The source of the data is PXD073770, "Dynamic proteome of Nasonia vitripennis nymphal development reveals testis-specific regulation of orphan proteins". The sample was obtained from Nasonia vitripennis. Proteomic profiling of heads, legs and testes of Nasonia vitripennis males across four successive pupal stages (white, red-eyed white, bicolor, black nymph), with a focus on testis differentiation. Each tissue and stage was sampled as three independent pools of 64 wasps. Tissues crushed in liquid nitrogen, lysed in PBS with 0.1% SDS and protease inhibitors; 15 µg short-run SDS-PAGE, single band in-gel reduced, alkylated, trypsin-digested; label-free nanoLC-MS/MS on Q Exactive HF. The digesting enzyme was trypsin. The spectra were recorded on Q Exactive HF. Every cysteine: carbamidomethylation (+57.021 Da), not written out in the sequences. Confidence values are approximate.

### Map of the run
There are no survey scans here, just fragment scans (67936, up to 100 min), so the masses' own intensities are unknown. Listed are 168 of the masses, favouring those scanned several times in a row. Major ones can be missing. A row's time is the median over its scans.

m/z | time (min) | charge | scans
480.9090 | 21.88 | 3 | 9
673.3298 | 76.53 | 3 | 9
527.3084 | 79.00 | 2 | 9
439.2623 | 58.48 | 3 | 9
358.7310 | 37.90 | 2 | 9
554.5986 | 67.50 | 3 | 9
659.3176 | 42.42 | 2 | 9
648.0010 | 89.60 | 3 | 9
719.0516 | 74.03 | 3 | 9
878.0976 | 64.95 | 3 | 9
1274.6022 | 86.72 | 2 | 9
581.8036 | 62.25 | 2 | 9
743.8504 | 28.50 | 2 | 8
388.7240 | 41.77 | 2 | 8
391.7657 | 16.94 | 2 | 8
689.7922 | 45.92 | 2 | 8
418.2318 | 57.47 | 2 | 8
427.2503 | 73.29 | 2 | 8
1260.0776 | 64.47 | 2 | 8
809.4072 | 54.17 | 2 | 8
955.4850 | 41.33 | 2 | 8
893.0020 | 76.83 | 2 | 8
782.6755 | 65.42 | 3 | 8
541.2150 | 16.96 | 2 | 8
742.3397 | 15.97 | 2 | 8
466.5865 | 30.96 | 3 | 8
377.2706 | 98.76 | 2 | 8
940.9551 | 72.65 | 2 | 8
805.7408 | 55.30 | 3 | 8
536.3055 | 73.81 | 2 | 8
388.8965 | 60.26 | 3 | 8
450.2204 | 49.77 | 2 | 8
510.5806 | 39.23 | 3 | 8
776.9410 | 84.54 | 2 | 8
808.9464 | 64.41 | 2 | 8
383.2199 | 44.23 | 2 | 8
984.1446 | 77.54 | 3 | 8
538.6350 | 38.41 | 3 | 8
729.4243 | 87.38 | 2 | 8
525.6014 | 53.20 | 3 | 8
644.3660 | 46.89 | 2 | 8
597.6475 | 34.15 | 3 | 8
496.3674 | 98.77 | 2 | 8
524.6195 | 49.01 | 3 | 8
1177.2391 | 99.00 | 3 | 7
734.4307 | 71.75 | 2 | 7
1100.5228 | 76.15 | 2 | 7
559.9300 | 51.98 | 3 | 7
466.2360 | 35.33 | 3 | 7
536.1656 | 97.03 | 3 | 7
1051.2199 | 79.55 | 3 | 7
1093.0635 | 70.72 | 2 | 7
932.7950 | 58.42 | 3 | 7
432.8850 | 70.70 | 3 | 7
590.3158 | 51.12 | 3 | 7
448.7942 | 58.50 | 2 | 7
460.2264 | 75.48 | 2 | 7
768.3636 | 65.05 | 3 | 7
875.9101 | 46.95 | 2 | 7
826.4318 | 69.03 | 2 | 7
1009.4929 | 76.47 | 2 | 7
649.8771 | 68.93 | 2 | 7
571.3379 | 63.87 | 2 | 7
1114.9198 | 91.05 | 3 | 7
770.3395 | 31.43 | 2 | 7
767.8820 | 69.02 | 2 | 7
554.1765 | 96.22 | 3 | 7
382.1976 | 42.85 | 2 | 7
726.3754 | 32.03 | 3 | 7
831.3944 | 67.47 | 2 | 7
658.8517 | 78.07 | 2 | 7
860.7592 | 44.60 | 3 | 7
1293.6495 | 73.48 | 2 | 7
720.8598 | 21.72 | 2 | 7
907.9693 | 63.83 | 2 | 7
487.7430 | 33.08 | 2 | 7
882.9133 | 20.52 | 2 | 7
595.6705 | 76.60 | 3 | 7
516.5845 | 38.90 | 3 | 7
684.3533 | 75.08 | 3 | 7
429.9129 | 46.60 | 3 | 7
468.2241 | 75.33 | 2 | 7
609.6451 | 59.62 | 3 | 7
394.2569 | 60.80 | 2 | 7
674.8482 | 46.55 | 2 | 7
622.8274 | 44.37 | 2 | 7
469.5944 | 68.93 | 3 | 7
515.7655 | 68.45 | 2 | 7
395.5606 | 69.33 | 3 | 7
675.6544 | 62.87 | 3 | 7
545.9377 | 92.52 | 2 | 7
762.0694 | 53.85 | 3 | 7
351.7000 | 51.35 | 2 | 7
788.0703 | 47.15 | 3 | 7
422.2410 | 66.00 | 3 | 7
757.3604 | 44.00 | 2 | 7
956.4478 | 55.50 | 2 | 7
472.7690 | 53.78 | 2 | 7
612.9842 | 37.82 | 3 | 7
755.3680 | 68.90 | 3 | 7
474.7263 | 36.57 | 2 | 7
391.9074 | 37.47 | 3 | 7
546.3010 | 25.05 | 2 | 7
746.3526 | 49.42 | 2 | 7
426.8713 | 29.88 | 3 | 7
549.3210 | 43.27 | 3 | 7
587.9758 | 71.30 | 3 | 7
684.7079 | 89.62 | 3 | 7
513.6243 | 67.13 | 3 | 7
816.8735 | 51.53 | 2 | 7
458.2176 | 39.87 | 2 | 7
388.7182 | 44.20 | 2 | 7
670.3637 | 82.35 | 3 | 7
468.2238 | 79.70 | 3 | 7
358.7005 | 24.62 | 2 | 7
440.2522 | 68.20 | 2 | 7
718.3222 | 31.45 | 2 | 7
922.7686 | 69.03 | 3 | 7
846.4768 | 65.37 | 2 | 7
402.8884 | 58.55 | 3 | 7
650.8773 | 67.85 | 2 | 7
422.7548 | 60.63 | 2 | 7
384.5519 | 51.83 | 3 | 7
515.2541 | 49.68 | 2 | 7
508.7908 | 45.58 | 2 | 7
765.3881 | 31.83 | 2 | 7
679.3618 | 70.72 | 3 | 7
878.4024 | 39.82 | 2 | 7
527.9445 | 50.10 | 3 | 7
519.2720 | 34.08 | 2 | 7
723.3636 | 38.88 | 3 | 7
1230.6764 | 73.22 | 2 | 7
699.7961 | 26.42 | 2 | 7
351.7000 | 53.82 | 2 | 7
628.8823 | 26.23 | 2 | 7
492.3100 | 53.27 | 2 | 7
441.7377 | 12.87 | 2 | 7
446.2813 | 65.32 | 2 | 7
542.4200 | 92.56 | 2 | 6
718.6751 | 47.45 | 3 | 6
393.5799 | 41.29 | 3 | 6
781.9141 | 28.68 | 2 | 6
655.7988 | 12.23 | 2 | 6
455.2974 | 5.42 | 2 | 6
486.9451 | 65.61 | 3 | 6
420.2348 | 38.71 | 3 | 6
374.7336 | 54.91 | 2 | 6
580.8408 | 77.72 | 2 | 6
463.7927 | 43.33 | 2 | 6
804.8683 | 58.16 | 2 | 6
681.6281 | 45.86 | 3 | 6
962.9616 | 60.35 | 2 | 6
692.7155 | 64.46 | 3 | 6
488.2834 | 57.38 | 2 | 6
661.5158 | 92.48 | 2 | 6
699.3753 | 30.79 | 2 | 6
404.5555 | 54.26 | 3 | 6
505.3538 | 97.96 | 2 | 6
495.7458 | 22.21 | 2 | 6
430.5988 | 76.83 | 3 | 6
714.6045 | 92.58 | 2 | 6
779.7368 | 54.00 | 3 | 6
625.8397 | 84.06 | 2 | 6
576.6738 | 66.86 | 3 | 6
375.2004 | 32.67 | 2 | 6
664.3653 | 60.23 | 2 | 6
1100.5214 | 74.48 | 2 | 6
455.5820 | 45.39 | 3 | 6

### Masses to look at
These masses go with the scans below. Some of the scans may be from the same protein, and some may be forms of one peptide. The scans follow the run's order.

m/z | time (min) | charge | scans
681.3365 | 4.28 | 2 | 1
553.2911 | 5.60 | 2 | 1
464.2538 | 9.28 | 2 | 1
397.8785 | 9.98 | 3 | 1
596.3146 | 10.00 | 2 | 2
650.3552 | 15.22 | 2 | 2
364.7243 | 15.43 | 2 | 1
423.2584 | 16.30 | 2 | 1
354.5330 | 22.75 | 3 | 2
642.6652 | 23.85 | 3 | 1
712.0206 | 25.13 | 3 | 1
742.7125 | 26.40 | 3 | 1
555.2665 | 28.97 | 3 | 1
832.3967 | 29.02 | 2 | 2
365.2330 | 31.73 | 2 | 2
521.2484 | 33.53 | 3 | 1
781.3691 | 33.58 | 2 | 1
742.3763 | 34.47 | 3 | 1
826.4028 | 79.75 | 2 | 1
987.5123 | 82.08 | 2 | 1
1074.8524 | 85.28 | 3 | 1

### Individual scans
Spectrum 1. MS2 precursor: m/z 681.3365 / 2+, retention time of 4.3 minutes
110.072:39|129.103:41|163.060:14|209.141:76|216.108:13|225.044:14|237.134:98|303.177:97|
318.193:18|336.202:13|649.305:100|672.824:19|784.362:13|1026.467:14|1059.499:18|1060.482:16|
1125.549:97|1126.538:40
Peak annotations:
110.07 H immonium
209.14 a2
237.13 b2
303.18 y2
318.19 b3-H2O
336.20 b3
672.82 precursor-NH3²⁺
784.36 y6
1026.47 y8
1059.50 b9
1125.55 y9
Peptide candidates: {"HVVNQQHTDQR": "90%"}
Protein: Titin (A0A7M7ITB4)

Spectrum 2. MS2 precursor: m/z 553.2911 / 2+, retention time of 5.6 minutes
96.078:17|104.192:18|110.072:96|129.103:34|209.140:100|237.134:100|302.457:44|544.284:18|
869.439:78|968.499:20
Peak annotations:
110.07 H immonium
129.10 y1-H2O
209.14 a2
237.13 b2
544.28 precursor-H2O²⁺
869.44 y7
968.50 y8
Peptide candidates: {"HVINQHTEK": "90%"}
Protein: Titin (A0A7M7ITB4)

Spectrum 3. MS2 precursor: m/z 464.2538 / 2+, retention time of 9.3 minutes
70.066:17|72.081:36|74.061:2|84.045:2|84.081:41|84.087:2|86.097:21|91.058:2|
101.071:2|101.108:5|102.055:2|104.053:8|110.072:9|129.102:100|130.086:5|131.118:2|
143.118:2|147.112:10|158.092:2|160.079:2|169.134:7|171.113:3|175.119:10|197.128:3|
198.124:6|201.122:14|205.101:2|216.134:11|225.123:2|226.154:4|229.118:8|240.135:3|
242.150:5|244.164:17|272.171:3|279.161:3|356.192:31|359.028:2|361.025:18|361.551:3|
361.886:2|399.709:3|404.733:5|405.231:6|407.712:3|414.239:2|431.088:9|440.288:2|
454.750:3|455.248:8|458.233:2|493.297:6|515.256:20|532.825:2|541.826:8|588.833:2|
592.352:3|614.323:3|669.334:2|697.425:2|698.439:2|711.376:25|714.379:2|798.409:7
Peak annotations:
70.07 P immonium
72.08 V immonium
84.05 E-H2O immonium
84.08 K-NH3 immonium
101.11 a1
102.06 E immonium
158.09 y1-NH3
175.12 y1
198.12 b2-H2O
216.13 b2
356.19 y7²⁺
399.71 y8²⁺
454.75 precursor-H2O²⁺
455.25 precursor-NH3²⁺
458.23 y4
515.26 y5
614.32 y6
711.38 y7
798.41 y8
Peptide candidates: {"KSPVGPGER with an M+1 precursor": "90%"}
Protein: Titin (A0A7M7ITB4)

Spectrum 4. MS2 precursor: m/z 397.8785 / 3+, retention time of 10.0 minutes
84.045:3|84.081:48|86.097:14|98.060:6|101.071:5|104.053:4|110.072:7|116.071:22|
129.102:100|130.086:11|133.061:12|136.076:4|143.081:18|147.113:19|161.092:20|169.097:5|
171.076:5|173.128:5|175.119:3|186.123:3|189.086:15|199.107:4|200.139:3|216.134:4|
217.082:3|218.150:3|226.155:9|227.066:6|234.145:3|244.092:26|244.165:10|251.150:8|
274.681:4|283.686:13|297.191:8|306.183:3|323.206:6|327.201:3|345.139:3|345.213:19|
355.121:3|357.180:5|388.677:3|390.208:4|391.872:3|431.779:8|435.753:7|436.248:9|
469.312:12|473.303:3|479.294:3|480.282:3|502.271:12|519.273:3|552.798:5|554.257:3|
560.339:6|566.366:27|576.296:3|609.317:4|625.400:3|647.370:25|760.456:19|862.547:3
Peak annotations:
84.05 Q-NH3 immonium
84.08 K-NH3 immonium
86.10 L/I immonium
101.07 Q immonium
116.07 y2-NH3²⁺
129.10 y1-H2O
130.09 y1-NH3
147.11 y1
161.09 a2
171.08 b2-H2O
189.09 b2
327.20 y3-H2O
345.14 TDQ internal
345.21 y3
391.87 precursor-H2O³⁺
435.75 y8-H2O²⁺
436.25 y8-NH3²⁺
473.30 y4
502.27 y9²⁺
552.80 y10²⁺
560.34 y5
647.37 y6
760.46 y7
Peptide candidates: {"STDQLSSKPTK": "98%"}
Protein: Kazal-like domain-containing protein (A0A7M7QMC3)
Probably mixed in: KSLPAKPPKPK [z=3] - b2 216.13, y2 244.17, y4 469.31, y5 566.37, b6 625.40, y8 862.55

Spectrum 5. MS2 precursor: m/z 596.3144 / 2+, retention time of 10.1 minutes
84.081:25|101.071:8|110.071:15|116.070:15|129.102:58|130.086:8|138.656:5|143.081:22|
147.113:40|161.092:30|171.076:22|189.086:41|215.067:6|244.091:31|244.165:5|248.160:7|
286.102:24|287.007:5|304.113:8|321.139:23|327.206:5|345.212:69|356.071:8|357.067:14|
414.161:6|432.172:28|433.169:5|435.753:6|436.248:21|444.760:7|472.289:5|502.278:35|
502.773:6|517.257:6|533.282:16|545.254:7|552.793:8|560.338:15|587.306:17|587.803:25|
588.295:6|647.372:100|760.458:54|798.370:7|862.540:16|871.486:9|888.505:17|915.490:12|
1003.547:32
Same neutral mass as scan 4, at another charge and at about the same time. Recurring here: that scan's b2, y1, y3, y5, y6, y7, y9²⁺ and y10²⁺.
Peak annotations:
84.08 K-NH3 immonium
101.07 Q immonium
129.10 y1-H2O
130.09 y1-NH3
147.11 y1
161.09 a2
171.08 b2-H2O
189.09 b2
244.09 DQ internal
248.16 y2
286.10 b3-H2O
304.11 b3
327.21 y3-H2O
345.21 y3
414.16 b4-H2O
432.17 b4
435.75 y8-H2O²⁺
436.25 y8-NH3²⁺
444.76 y8²⁺
502.28 y9²⁺
517.26 a5
545.25 b5
552.79 y10²⁺
560.34 y5
587.31 precursor-H2O²⁺
587.80 precursor-NH3²⁺
647.37 y6
760.46 y7
871.49 y8-NH3
888.51 y8
1003.55 y9
Peptide candidates: {"STDQLSSKPTK": "99%"}
Protein: Kazal-like domain-containing protein (A0A7M7QMC3)

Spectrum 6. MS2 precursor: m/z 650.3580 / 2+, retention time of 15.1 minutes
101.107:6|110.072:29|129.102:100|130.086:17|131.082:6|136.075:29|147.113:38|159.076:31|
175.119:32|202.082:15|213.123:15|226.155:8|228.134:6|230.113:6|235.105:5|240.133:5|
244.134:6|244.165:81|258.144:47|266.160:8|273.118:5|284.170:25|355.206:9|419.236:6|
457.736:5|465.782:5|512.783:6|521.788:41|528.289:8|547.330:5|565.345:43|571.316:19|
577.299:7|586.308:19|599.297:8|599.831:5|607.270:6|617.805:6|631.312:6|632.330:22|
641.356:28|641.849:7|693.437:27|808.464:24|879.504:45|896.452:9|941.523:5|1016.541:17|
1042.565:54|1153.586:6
Peak annotations:
101.11 K immonium
110.07 H immonium
129.10 y1-H2O
130.09 y1-NH3
131.08 a2
136.08 Y immonium
147.11 y1
159.08 b2
226.16 KP internal
235.11 YA internal
240.13 b3-H2O
258.14 b3
266.16 y2-H2O
284.17 y2
355.21 y3
419.24 PIAH internal
512.78 y9-H2O²⁺
521.79 y9²⁺
565.35 y5
571.32 y10²⁺
577.30 b11²⁺
599.83 y11²⁺
607.27 b6
641.36 precursor-H2O²⁺
641.85 precursor-NH3²⁺
693.44 y6
808.46 y7
879.50 y8
1016.54 b10
1042.57 y9
1153.59 b11
Peptide candidates: {"TGVYADKPIAHK": "99%"}
Protein: tRNA-dihydrouridine(47) synthase [NAD(P)(+)] (A0A7M7Q619)

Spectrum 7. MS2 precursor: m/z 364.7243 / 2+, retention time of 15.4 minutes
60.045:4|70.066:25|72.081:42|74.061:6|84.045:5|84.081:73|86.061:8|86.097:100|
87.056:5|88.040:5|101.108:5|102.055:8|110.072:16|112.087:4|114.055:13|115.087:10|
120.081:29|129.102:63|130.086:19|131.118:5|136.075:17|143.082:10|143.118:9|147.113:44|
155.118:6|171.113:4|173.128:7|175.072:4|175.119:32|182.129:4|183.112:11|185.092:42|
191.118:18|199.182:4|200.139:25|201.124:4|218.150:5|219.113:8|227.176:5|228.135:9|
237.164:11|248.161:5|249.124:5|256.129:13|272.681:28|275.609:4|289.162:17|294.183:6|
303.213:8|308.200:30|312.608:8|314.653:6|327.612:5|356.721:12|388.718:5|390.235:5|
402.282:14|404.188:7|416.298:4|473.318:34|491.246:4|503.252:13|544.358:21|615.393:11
Peak annotations:
60.05 a1
70.07 P immonium
72.08 V immonium
84.08 K-NH3 immonium
101.11 K immonium
112.09 R-NH3 immonium
175.12 y1
185.09 b2
228.14 a3
237.16 y4²⁺
256.13 b3
272.68 y5²⁺
303.21 y2
402.28 y3
473.32 y4
544.36 y5
Peptide candidates: {"SPAAVKR": "55%", "SAPAVKR": "20%", "another sequence or form": "25%"}
The peaks leave doubt about the order of one residue pair.

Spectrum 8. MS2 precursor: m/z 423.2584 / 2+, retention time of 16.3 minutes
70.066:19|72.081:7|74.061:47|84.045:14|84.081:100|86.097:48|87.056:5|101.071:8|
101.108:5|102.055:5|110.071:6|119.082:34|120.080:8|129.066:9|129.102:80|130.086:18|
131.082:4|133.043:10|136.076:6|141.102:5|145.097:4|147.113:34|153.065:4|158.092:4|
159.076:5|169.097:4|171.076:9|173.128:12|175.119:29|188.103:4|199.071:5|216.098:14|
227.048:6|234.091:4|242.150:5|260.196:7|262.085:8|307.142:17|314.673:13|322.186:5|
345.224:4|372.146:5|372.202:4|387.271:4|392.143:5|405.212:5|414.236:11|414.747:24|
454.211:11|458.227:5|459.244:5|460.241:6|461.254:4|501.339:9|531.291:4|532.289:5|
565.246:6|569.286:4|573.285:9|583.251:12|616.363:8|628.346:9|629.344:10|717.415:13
Peak annotations:
74.06 T immonium
84.05 Q-NH3 immonium
84.08 K-NH3 immonium
86.10 L/I immonium
101.07 Q immonium
101.11 a1
129.10 y1-H2O
130.09 y1-NH3
147.11 y1
260.20 y2
414.75 precursor-NH3²⁺
458.23 TDLQ internal
501.34 y4
616.36 y5
717.42 y6
Peptide candidates: {"KTDLQIK": "90%", "TNLEKIK": "5%"}
More than one peptide fits the precursor and some of the fragments.
Protein: Kazal-like domain-containing protein (A0A7M7QMC3)

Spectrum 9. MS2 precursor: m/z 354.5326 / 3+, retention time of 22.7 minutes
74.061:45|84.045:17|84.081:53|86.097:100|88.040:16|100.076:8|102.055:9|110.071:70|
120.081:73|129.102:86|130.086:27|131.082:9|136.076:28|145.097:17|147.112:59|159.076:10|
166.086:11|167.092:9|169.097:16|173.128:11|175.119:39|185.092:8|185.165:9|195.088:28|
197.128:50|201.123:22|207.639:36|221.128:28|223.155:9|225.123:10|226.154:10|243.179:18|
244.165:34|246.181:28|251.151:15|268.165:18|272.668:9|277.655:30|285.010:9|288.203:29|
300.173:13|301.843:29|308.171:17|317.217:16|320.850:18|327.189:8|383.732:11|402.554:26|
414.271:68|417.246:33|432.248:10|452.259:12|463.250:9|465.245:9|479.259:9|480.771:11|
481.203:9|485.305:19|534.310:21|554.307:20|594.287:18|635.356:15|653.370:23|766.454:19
Peak annotations:
74.06 y1²⁺
84.08 K-NH3 immonium
120.08 F immonium
129.10 y1-H2O
130.09 y1-NH3
136.08 Y immonium
147.11 y1
201.12 y2-NH3
479.26 y4
Peptide candidates: {"KYKYNFAK": "35%", "another sequence or form": "65%"}
Protein: tRNA-dihydrouridine(47) synthase [NAD(P)(+)] (A0A7M7Q619), if the peptide is right

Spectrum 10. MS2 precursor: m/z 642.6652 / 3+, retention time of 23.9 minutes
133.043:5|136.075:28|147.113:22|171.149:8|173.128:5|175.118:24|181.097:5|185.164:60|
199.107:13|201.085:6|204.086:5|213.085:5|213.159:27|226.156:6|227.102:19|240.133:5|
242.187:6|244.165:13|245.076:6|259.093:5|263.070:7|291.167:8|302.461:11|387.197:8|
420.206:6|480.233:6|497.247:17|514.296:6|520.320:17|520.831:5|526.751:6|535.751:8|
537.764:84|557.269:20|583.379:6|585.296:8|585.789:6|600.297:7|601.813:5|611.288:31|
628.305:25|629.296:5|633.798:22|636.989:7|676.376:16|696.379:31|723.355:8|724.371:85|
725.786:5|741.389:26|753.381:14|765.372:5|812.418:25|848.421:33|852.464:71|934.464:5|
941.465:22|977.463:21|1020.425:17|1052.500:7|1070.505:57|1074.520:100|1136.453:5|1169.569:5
Peak annotations:
147.11 y1
199.11 PE-CO internal
226.16 y2-H2O
227.10 PE internal
242.19 LK internal
244.17 y2
387.20 y6-H2O²⁺
480.23 y8-H2O²⁺
497.25 b4
537.76 y9²⁺
601.81 y10²⁺
611.29 b5
636.99 precursor-NH3³⁺
676.38 y5
696.38 a6
724.37 b6
848.42 y7
852.46 b7
977.46 y8
1074.52 y9
Peptide candidates: {"RPQDNLKPEGDFERPK": "99%"}
Protein: Titin (A0A7M7ITB4)
Probably mixed in: IVEEAIAHEGSK [z=2] - b2 213.16, y3 291.17, y4 420.21, y5 557.27, y6 628.31, y7 741.39, y9 941.47, y10 1070.51, y11 1169.57

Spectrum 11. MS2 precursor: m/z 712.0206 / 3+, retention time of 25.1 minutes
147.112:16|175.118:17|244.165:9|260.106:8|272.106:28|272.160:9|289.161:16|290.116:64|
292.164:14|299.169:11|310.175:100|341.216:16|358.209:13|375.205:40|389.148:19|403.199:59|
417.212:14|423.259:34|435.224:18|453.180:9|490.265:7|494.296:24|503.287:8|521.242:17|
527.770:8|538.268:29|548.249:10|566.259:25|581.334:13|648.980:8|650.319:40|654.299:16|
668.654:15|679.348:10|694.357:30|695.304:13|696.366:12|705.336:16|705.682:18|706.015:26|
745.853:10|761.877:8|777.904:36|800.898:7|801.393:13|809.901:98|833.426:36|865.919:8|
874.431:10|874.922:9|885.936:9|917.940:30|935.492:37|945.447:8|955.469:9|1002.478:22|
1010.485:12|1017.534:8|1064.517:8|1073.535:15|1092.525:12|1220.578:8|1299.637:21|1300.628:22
Peak annotations:
147.11 y1
299.17 b3
705.68 precursor-H2O³⁺
706.02 precursor-NH3³⁺
777.90 y13-CH4SO²⁺
800.90 y13-H2O²⁺
801.39 y13-NH3²⁺
809.90 y13²⁺
865.92 y14-NH3²⁺
874.43 y14²⁺
885.94 y15-CH4SO²⁺
917.94 y15²⁺
955.47 y7
1010.49 y17²⁺
1092.53 y8
1220.58 y9
Peptide candidates: {"LGQSEPTSLQHNM[Oxidation]EVYRK with an M+1 precursor": "80%", "another sequence or form": "20%"}
Protein: transketolase (100115215, A0A7M7G1J0), if the peptide is right

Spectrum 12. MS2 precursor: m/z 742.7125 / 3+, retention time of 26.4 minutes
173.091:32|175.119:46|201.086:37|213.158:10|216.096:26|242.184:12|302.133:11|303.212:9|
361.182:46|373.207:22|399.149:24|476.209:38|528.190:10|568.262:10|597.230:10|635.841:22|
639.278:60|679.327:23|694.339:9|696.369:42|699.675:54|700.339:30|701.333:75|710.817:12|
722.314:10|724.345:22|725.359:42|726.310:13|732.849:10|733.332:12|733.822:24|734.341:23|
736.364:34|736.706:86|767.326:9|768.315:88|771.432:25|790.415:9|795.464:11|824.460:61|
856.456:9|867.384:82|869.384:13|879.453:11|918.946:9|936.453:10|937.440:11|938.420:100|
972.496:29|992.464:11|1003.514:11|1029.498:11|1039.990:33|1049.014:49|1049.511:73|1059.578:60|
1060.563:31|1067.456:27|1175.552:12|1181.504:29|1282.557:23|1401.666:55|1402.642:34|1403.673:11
Peak annotations:
373.21 y3
399.15 PEGD internal
696.37 b6
699.68 y18³⁺
701.33 y12²⁺
736.36 precursor-H2O³⁺
736.71 precursor-NH3³⁺
824.46 b7
856.46 y7
936.45 y16²⁺
1003.51 y8
1049.01 y18²⁺
1049.51 y18²⁺ M+1
1175.55 y10
1401.67 y12
Peptide candidates: {"KPQDNLKPEGDFERPTPEK with an M+1 precursor": "90%"}
Protein: Titin (A0A7M7ITB4)

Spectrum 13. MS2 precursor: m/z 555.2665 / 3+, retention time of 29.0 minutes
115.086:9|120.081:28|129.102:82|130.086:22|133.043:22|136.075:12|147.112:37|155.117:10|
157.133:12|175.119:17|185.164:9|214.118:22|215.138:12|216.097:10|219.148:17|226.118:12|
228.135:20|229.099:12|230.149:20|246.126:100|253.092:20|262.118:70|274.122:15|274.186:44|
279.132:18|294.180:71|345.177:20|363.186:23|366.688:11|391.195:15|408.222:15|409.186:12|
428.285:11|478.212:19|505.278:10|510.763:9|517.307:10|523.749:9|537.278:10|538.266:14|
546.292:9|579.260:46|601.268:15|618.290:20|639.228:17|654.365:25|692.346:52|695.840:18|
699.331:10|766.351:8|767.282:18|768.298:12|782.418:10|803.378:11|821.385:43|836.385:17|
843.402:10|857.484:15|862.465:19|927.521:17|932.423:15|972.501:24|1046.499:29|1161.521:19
Peak annotations:
129.10 y1-H2O
130.09 y1-NH3
133.04 a1
147.11 y1
246.13 a2
274.12 b2
345.18 y3-H2O
363.19 y3
478.21 y4
523.75 y9²⁺
579.26 y5
601.27 b5-NH3
618.29 b5
692.35 y6
695.84 y12²⁺
803.38 y7-H2O
821.39 y7
843.40 b7
932.42 y8-NH3
1046.50 y9
1161.52 y10
Peptide candidates: {"CLTKDPQELTDSEK": "99%"}
Protein: Kazal-like domain-containing protein (A0A7M7QMC3)

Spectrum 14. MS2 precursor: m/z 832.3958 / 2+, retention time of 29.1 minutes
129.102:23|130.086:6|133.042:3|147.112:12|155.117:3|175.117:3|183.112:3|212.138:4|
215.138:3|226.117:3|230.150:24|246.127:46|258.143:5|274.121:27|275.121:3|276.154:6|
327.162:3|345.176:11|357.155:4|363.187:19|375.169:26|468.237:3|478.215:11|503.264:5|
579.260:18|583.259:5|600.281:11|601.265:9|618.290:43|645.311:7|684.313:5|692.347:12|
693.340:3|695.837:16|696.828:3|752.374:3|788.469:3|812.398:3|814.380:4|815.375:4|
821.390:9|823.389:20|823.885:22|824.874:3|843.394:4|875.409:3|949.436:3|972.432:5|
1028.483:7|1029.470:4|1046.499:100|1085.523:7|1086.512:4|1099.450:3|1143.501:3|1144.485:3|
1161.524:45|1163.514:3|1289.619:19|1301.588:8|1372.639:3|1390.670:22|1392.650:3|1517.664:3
The same neutral mass as scan 13, at another charge and at about the same time. The peaks in common include scan 13's y3, y4, y5, y6, y7, y9, y10 and y12²⁺.
Peak annotations:
129.10 y1-H2O
130.09 y1-NH3
133.04 a1
147.11 y1
212.14 TK-H2O internal
215.14 LT internal
226.12 PQ internal
230.15 TK internal
246.13 a2
258.14 y2-H2O
274.12 b2
276.15 y2
345.18 y3-H2O
357.16 b3-H2O
363.19 y3
375.17 b3
478.22 y4
503.26 b4
579.26 y5
600.28 b5-H2O
601.27 b5-NH3
618.29 b5
645.31 y11²⁺
684.31 PQELTD internal
692.35 y6
695.84 y12²⁺
752.37 y13²⁺
821.39 y7
823.39 precursor-H2O²⁺
823.89 precursor-NH3²⁺
843.39 b7
949.44 y8
972.43 b8
1028.48 y9-H2O
1029.47 y9-NH3
1046.50 y9
1085.52 b9
1143.50 y10-H2O
1144.49 y10-NH3
1161.52 y10
1289.62 y11
1301.59 b11
1372.64 y12-H2O
1390.67 y12
1517.66 b13
Peptide candidates: {"CLTKDPQELTDSEK": "99%"}
Protein: Kazal-like domain-containing protein (A0A7M7QMC3)

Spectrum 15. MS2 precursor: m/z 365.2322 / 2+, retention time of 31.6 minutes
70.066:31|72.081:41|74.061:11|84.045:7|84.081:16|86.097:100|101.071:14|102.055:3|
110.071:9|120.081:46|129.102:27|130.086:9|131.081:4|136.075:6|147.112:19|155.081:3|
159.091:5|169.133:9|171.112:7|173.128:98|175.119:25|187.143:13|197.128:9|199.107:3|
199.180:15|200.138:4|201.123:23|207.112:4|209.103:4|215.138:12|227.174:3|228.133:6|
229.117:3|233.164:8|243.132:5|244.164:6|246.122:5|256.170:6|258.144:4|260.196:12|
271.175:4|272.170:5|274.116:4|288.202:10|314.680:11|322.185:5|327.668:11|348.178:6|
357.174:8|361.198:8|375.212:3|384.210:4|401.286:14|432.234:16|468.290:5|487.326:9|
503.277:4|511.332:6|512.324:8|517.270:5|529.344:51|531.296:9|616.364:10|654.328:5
Peak annotations:
86.10 L/I immonium
173.13 a2
175.12 y1
201.12 b2
258.14 b3
271.18 y2-NH3
288.20 y2
401.29 y3
529.34 y5
Peptide candidates: {"SLGALLR": "90%"}
Protein: dual-specificity kinase (A0A7M7HDM7)

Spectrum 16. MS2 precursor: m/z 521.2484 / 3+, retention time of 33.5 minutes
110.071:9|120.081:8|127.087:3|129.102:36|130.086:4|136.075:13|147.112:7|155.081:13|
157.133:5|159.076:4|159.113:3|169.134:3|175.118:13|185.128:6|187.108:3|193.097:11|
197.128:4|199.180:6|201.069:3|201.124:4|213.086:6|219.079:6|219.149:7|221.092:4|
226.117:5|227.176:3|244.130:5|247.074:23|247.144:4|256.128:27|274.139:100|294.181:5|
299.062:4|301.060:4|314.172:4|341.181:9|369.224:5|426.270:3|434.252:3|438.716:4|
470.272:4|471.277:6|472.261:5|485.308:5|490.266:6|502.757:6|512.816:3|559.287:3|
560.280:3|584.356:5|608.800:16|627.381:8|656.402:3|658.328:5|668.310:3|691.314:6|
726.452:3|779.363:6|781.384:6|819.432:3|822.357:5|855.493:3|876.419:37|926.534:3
Peak annotations:
136.08 Y immonium
175.12 y1
219.08 a2
247.07 b2
256.13 SPA internal
341.18 PDK internal
438.72 y8²⁺
472.26 y4
502.76 y9²⁺
559.29 y5
560.28 y10²⁺
608.80 y11²⁺
658.33 y12²⁺
668.31 b6-H2O
779.36 y7
876.42 y8
Peptide candidates: {"MDVPDKPGYSPAER": "99%"}
Protein: Titin (A0A7M7ITB4)

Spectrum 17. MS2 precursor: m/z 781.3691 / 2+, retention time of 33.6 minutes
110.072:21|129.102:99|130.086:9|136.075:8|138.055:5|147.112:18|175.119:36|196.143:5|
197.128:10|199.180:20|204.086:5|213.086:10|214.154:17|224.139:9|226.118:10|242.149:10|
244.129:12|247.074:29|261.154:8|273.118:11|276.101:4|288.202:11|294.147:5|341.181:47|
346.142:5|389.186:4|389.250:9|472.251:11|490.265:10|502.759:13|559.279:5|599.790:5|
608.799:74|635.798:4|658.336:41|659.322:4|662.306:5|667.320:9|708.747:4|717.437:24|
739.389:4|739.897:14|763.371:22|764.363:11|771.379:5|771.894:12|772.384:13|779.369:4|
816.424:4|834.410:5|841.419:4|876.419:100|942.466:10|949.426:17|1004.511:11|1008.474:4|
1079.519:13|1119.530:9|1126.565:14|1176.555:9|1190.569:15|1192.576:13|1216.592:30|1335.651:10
Same neutral mass as scan 16, at another charge and at about the same time. Recurring here: scan 16's y1, y4, y5, y7, y8, y9²⁺, y11²⁺ and y12²⁺.
Peak annotations:
136.08 Y immonium
175.12 y1
247.07 b2
341.18 PDK internal
346.14 b3
472.25 y4
502.76 y9²⁺
559.28 y5
599.79 y11-H2O²⁺
608.80 y11²⁺
658.34 y12²⁺
779.37 y7
876.42 y8
1004.51 y9
1119.53 y10
1216.59 y11
Peptide candidates: {"MDVPDKPGYSPAER": "99%"}
Protein: Titin (A0A7M7ITB4)

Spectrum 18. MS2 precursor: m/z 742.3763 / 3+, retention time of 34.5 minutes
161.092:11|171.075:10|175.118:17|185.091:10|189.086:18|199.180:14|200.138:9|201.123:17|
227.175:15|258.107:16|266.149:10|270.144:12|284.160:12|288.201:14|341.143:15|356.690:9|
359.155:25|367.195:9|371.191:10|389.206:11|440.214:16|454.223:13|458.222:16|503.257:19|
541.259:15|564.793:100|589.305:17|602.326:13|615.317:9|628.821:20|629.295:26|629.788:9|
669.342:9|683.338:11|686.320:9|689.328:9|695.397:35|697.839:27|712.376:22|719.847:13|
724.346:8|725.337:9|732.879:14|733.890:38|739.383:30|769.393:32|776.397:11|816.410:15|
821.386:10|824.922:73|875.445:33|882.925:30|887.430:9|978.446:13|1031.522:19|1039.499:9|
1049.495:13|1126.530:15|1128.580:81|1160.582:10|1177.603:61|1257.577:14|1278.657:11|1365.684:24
Peak annotations:
161.09 a2
171.08 b2-H2O
189.09 b2
258.11 b3-H2O
266.15 PSV-H2O internal
284.16 PSV internal
359.16 b4-H2O
371.19 PSVS internal
458.22 b5-H2O
503.26 y4
589.31 y10²⁺
602.33 y5
732.88 y13²⁺
739.38 y6
776.40 y14²⁺
816.41 y15-NH3²⁺
824.92 y15²⁺
875.45 y16²⁺
1160.58 y10-NH3
1177.60 y10
1278.66 y11
1365.68 y12
Peptide candidates: {"TSSTVTPSVSTPNNIHVNNQK": "99%"}
Protein: Zinc finger protein-like 1 homolog (100115469, A0A7M7G1P3)

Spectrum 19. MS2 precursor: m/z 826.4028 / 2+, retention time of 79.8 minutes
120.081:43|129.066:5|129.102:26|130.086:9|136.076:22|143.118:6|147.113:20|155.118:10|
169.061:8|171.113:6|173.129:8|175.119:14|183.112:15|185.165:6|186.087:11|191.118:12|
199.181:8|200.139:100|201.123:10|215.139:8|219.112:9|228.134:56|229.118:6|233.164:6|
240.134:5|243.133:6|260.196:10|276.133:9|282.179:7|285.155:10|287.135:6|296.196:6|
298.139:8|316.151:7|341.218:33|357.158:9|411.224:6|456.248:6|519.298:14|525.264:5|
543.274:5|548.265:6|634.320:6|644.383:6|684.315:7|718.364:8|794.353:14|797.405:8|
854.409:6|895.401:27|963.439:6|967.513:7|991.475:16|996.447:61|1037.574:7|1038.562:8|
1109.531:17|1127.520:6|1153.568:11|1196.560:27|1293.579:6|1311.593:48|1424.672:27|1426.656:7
Peak annotations:
129.10 y1-H2O
130.09 y1-NH3
147.11 y1
173.13 SL-CO internal
183.11 SL-H2O internal
200.14 a2
201.12 SL internal
215.14 LT internal
228.13 b2
229.12 LD internal
260.20 y2
298.14 LDS-H2O internal
316.15 LDS internal
341.22 b3
456.25 b4
519.30 y4
525.26 b5-H2O
543.27 b5
634.32 y5
794.35 y6
895.40 y7
996.45 y8
1109.53 y9
1196.56 y10
1293.58 y11-H2O
1311.59 y11
1424.67 y12
Peptide candidates: {"NLLDSLTTCDCVIK": "99%"}
Protein: Kazal-like domain-containing protein (A0A7M7QMC3)

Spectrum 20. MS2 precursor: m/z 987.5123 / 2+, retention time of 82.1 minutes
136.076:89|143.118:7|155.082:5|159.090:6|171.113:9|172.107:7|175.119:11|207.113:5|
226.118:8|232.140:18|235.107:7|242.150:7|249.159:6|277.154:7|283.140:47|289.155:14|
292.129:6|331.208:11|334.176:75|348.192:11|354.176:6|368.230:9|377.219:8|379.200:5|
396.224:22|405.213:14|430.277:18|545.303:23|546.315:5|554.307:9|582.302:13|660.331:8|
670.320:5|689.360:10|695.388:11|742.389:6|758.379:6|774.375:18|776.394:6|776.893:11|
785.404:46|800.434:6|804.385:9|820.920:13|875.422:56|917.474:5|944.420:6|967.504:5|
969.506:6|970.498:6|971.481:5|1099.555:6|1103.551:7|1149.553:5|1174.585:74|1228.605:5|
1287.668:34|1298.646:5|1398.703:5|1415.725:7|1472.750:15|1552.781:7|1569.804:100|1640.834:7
Peak annotations:
136.08 Y immonium
143.12 a2
155.08 PG internal
159.09 W immonium
171.11 b2
175.12 y1
207.11 YA-CO internal
226.12 APG internal
232.14 y2
235.11 YA internal
242.15 QL internal
283.14 PGQ internal
331.21 y3
334.18 b3
354.18 APGQ internal
377.22 a4
396.22 PGQL internal
405.21 b4
430.28 y4
545.30 y5
582.30 PGQLW internal
660.33 y6
670.32 b7-NH3
695.39 PGQLWL internal
774.38 y7
776.39 y14-H2O²⁺
776.89 y14-NH3²⁺
785.40 y14²⁺
800.43 b8
820.92 y15²⁺
875.42 y8
970.50 y9-H2O
971.48 y9-NH3
1174.59 y10
1287.67 y11
1398.70 y12-NH3
1415.73 y12
1472.75 y13
1552.78 y14-NH3
1569.80 y14
1640.83 y15
Peptide candidates: {"GLYAPGQLWLTNDDVVGR": "99%"}
Protein: Signal peptidase complex catalytic subunit SEC11 (A0A7M6W8C3)
Probably mixed in: YLALPQPDDKIQAEYIWIDGTGEGIR [z=3] - b2 277.15, b3 348.19, y7 689.36, y8 804.39, y9 917.47, y10 1103.55

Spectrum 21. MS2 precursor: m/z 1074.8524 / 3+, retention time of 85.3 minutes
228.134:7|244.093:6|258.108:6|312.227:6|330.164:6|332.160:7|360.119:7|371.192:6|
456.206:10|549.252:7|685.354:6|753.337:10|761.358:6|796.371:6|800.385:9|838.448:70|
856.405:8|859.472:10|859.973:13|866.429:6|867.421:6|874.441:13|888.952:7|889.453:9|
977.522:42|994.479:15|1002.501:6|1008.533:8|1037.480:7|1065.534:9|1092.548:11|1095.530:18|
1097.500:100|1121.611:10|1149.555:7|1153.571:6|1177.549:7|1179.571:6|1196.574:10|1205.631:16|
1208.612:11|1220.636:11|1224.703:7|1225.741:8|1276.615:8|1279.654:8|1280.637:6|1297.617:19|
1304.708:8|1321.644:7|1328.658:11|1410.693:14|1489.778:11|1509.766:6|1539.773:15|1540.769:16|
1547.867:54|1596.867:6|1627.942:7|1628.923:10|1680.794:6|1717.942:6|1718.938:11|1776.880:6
Peak annotations: no assignments
Peptide candidates: no reliable match
Seems to contain ions of: MKETAEAYLGMTVTNAVITVPAYFNDSQR [z=3] - y9 1097.50, y10 1196.57, y11 1297.62, y12 1410.69, y13 1509.77

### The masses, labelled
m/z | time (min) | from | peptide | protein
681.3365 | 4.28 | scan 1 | HVVNQQHTDQR | Titin (A0A7M7ITB4)
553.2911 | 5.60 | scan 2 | HVINQHTEK | Titin (A0A7M7ITB4)
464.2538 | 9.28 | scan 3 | KSPVGPGER with an M+1 precursor | Titin (A0A7M7ITB4)
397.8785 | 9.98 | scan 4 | STDQLSSKPTK | Kazal-like domain-containing protein (A0A7M7QMC3)
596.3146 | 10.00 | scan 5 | STDQLSSKPTK | Kazal-like domain-containing protein (A0A7M7QMC3)
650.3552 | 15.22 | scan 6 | TGVYADKPIAHK | tRNA-dihydrouridine(47) synthase [NAD(P)(+)] (A0A7M7Q619)
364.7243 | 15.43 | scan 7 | SPAAVKR (uncertain) | -
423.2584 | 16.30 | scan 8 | KTDLQIK | Kazal-like domain-containing protein (A0A7M7QMC3)
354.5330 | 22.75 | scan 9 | KYKYNFAK (only a guess) | tRNA-dihydrouridine(47) synthase [NAD(P)(+)] (A0A7M7Q619), if the peptide is right
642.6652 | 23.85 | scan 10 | RPQDNLKPEGDFERPK | Titin (A0A7M7ITB4)
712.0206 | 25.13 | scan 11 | LGQSEPTSLQHNM[Oxidation]EVYRK with an M+1 precursor (uncertain) | transketolase (A0A7M7G1J0), if the peptide is right
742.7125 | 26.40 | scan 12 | KPQDNLKPEGDFERPTPEK with an M+1 precursor | Titin (A0A7M7ITB4)
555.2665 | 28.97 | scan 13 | CLTKDPQELTDSEK | Kazal-like domain-containing protein (A0A7M7QMC3)
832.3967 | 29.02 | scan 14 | CLTKDPQELTDSEK | Kazal-like domain-containing protein (A0A7M7QMC3)
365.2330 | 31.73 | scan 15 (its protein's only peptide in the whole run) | SLGALLR | dual-specificity kinase (A0A7M7HDM7) (rests on one peptide)
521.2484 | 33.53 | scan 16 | MDVPDKPGYSPAER | Titin (A0A7M7ITB4)
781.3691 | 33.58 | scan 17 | MDVPDKPGYSPAER | Titin (A0A7M7ITB4)
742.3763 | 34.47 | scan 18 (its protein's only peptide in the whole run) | TSSTVTPSVSTPNNIHVNNQK | Zinc finger protein-like 1 homolog (A0A7M7G1P3) (rests on one peptide)
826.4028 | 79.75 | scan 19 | NLLDSLTTCDCVIK | Kazal-like domain-containing protein (A0A7M7QMC3)
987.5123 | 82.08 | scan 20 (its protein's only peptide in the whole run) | GLYAPGQLWLTNDDVVGR | Signal peptidase complex catalytic subunit SEC11 (A0A7M6W8C3) (rests on one peptide)
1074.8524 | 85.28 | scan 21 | unlabelled | -

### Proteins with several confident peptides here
- Scans 1, 2, 3, 10, 12, 16 and 17: 6 peptides of Titin (A0A7M7ITB4). These scans cover residues 1427-1442, 1515-1533, 1887-1900, 4143-4151 and 4239-4258 of its 4743 residues.
- Scans 4, 5, 8, 13, 14 and 19: 4 peptides of Kazal-like domain-containing protein (A0A7M7QMC3). These scans cover residues 119-129, 201-214, 242-248 and 253-266 of its 1241 residues.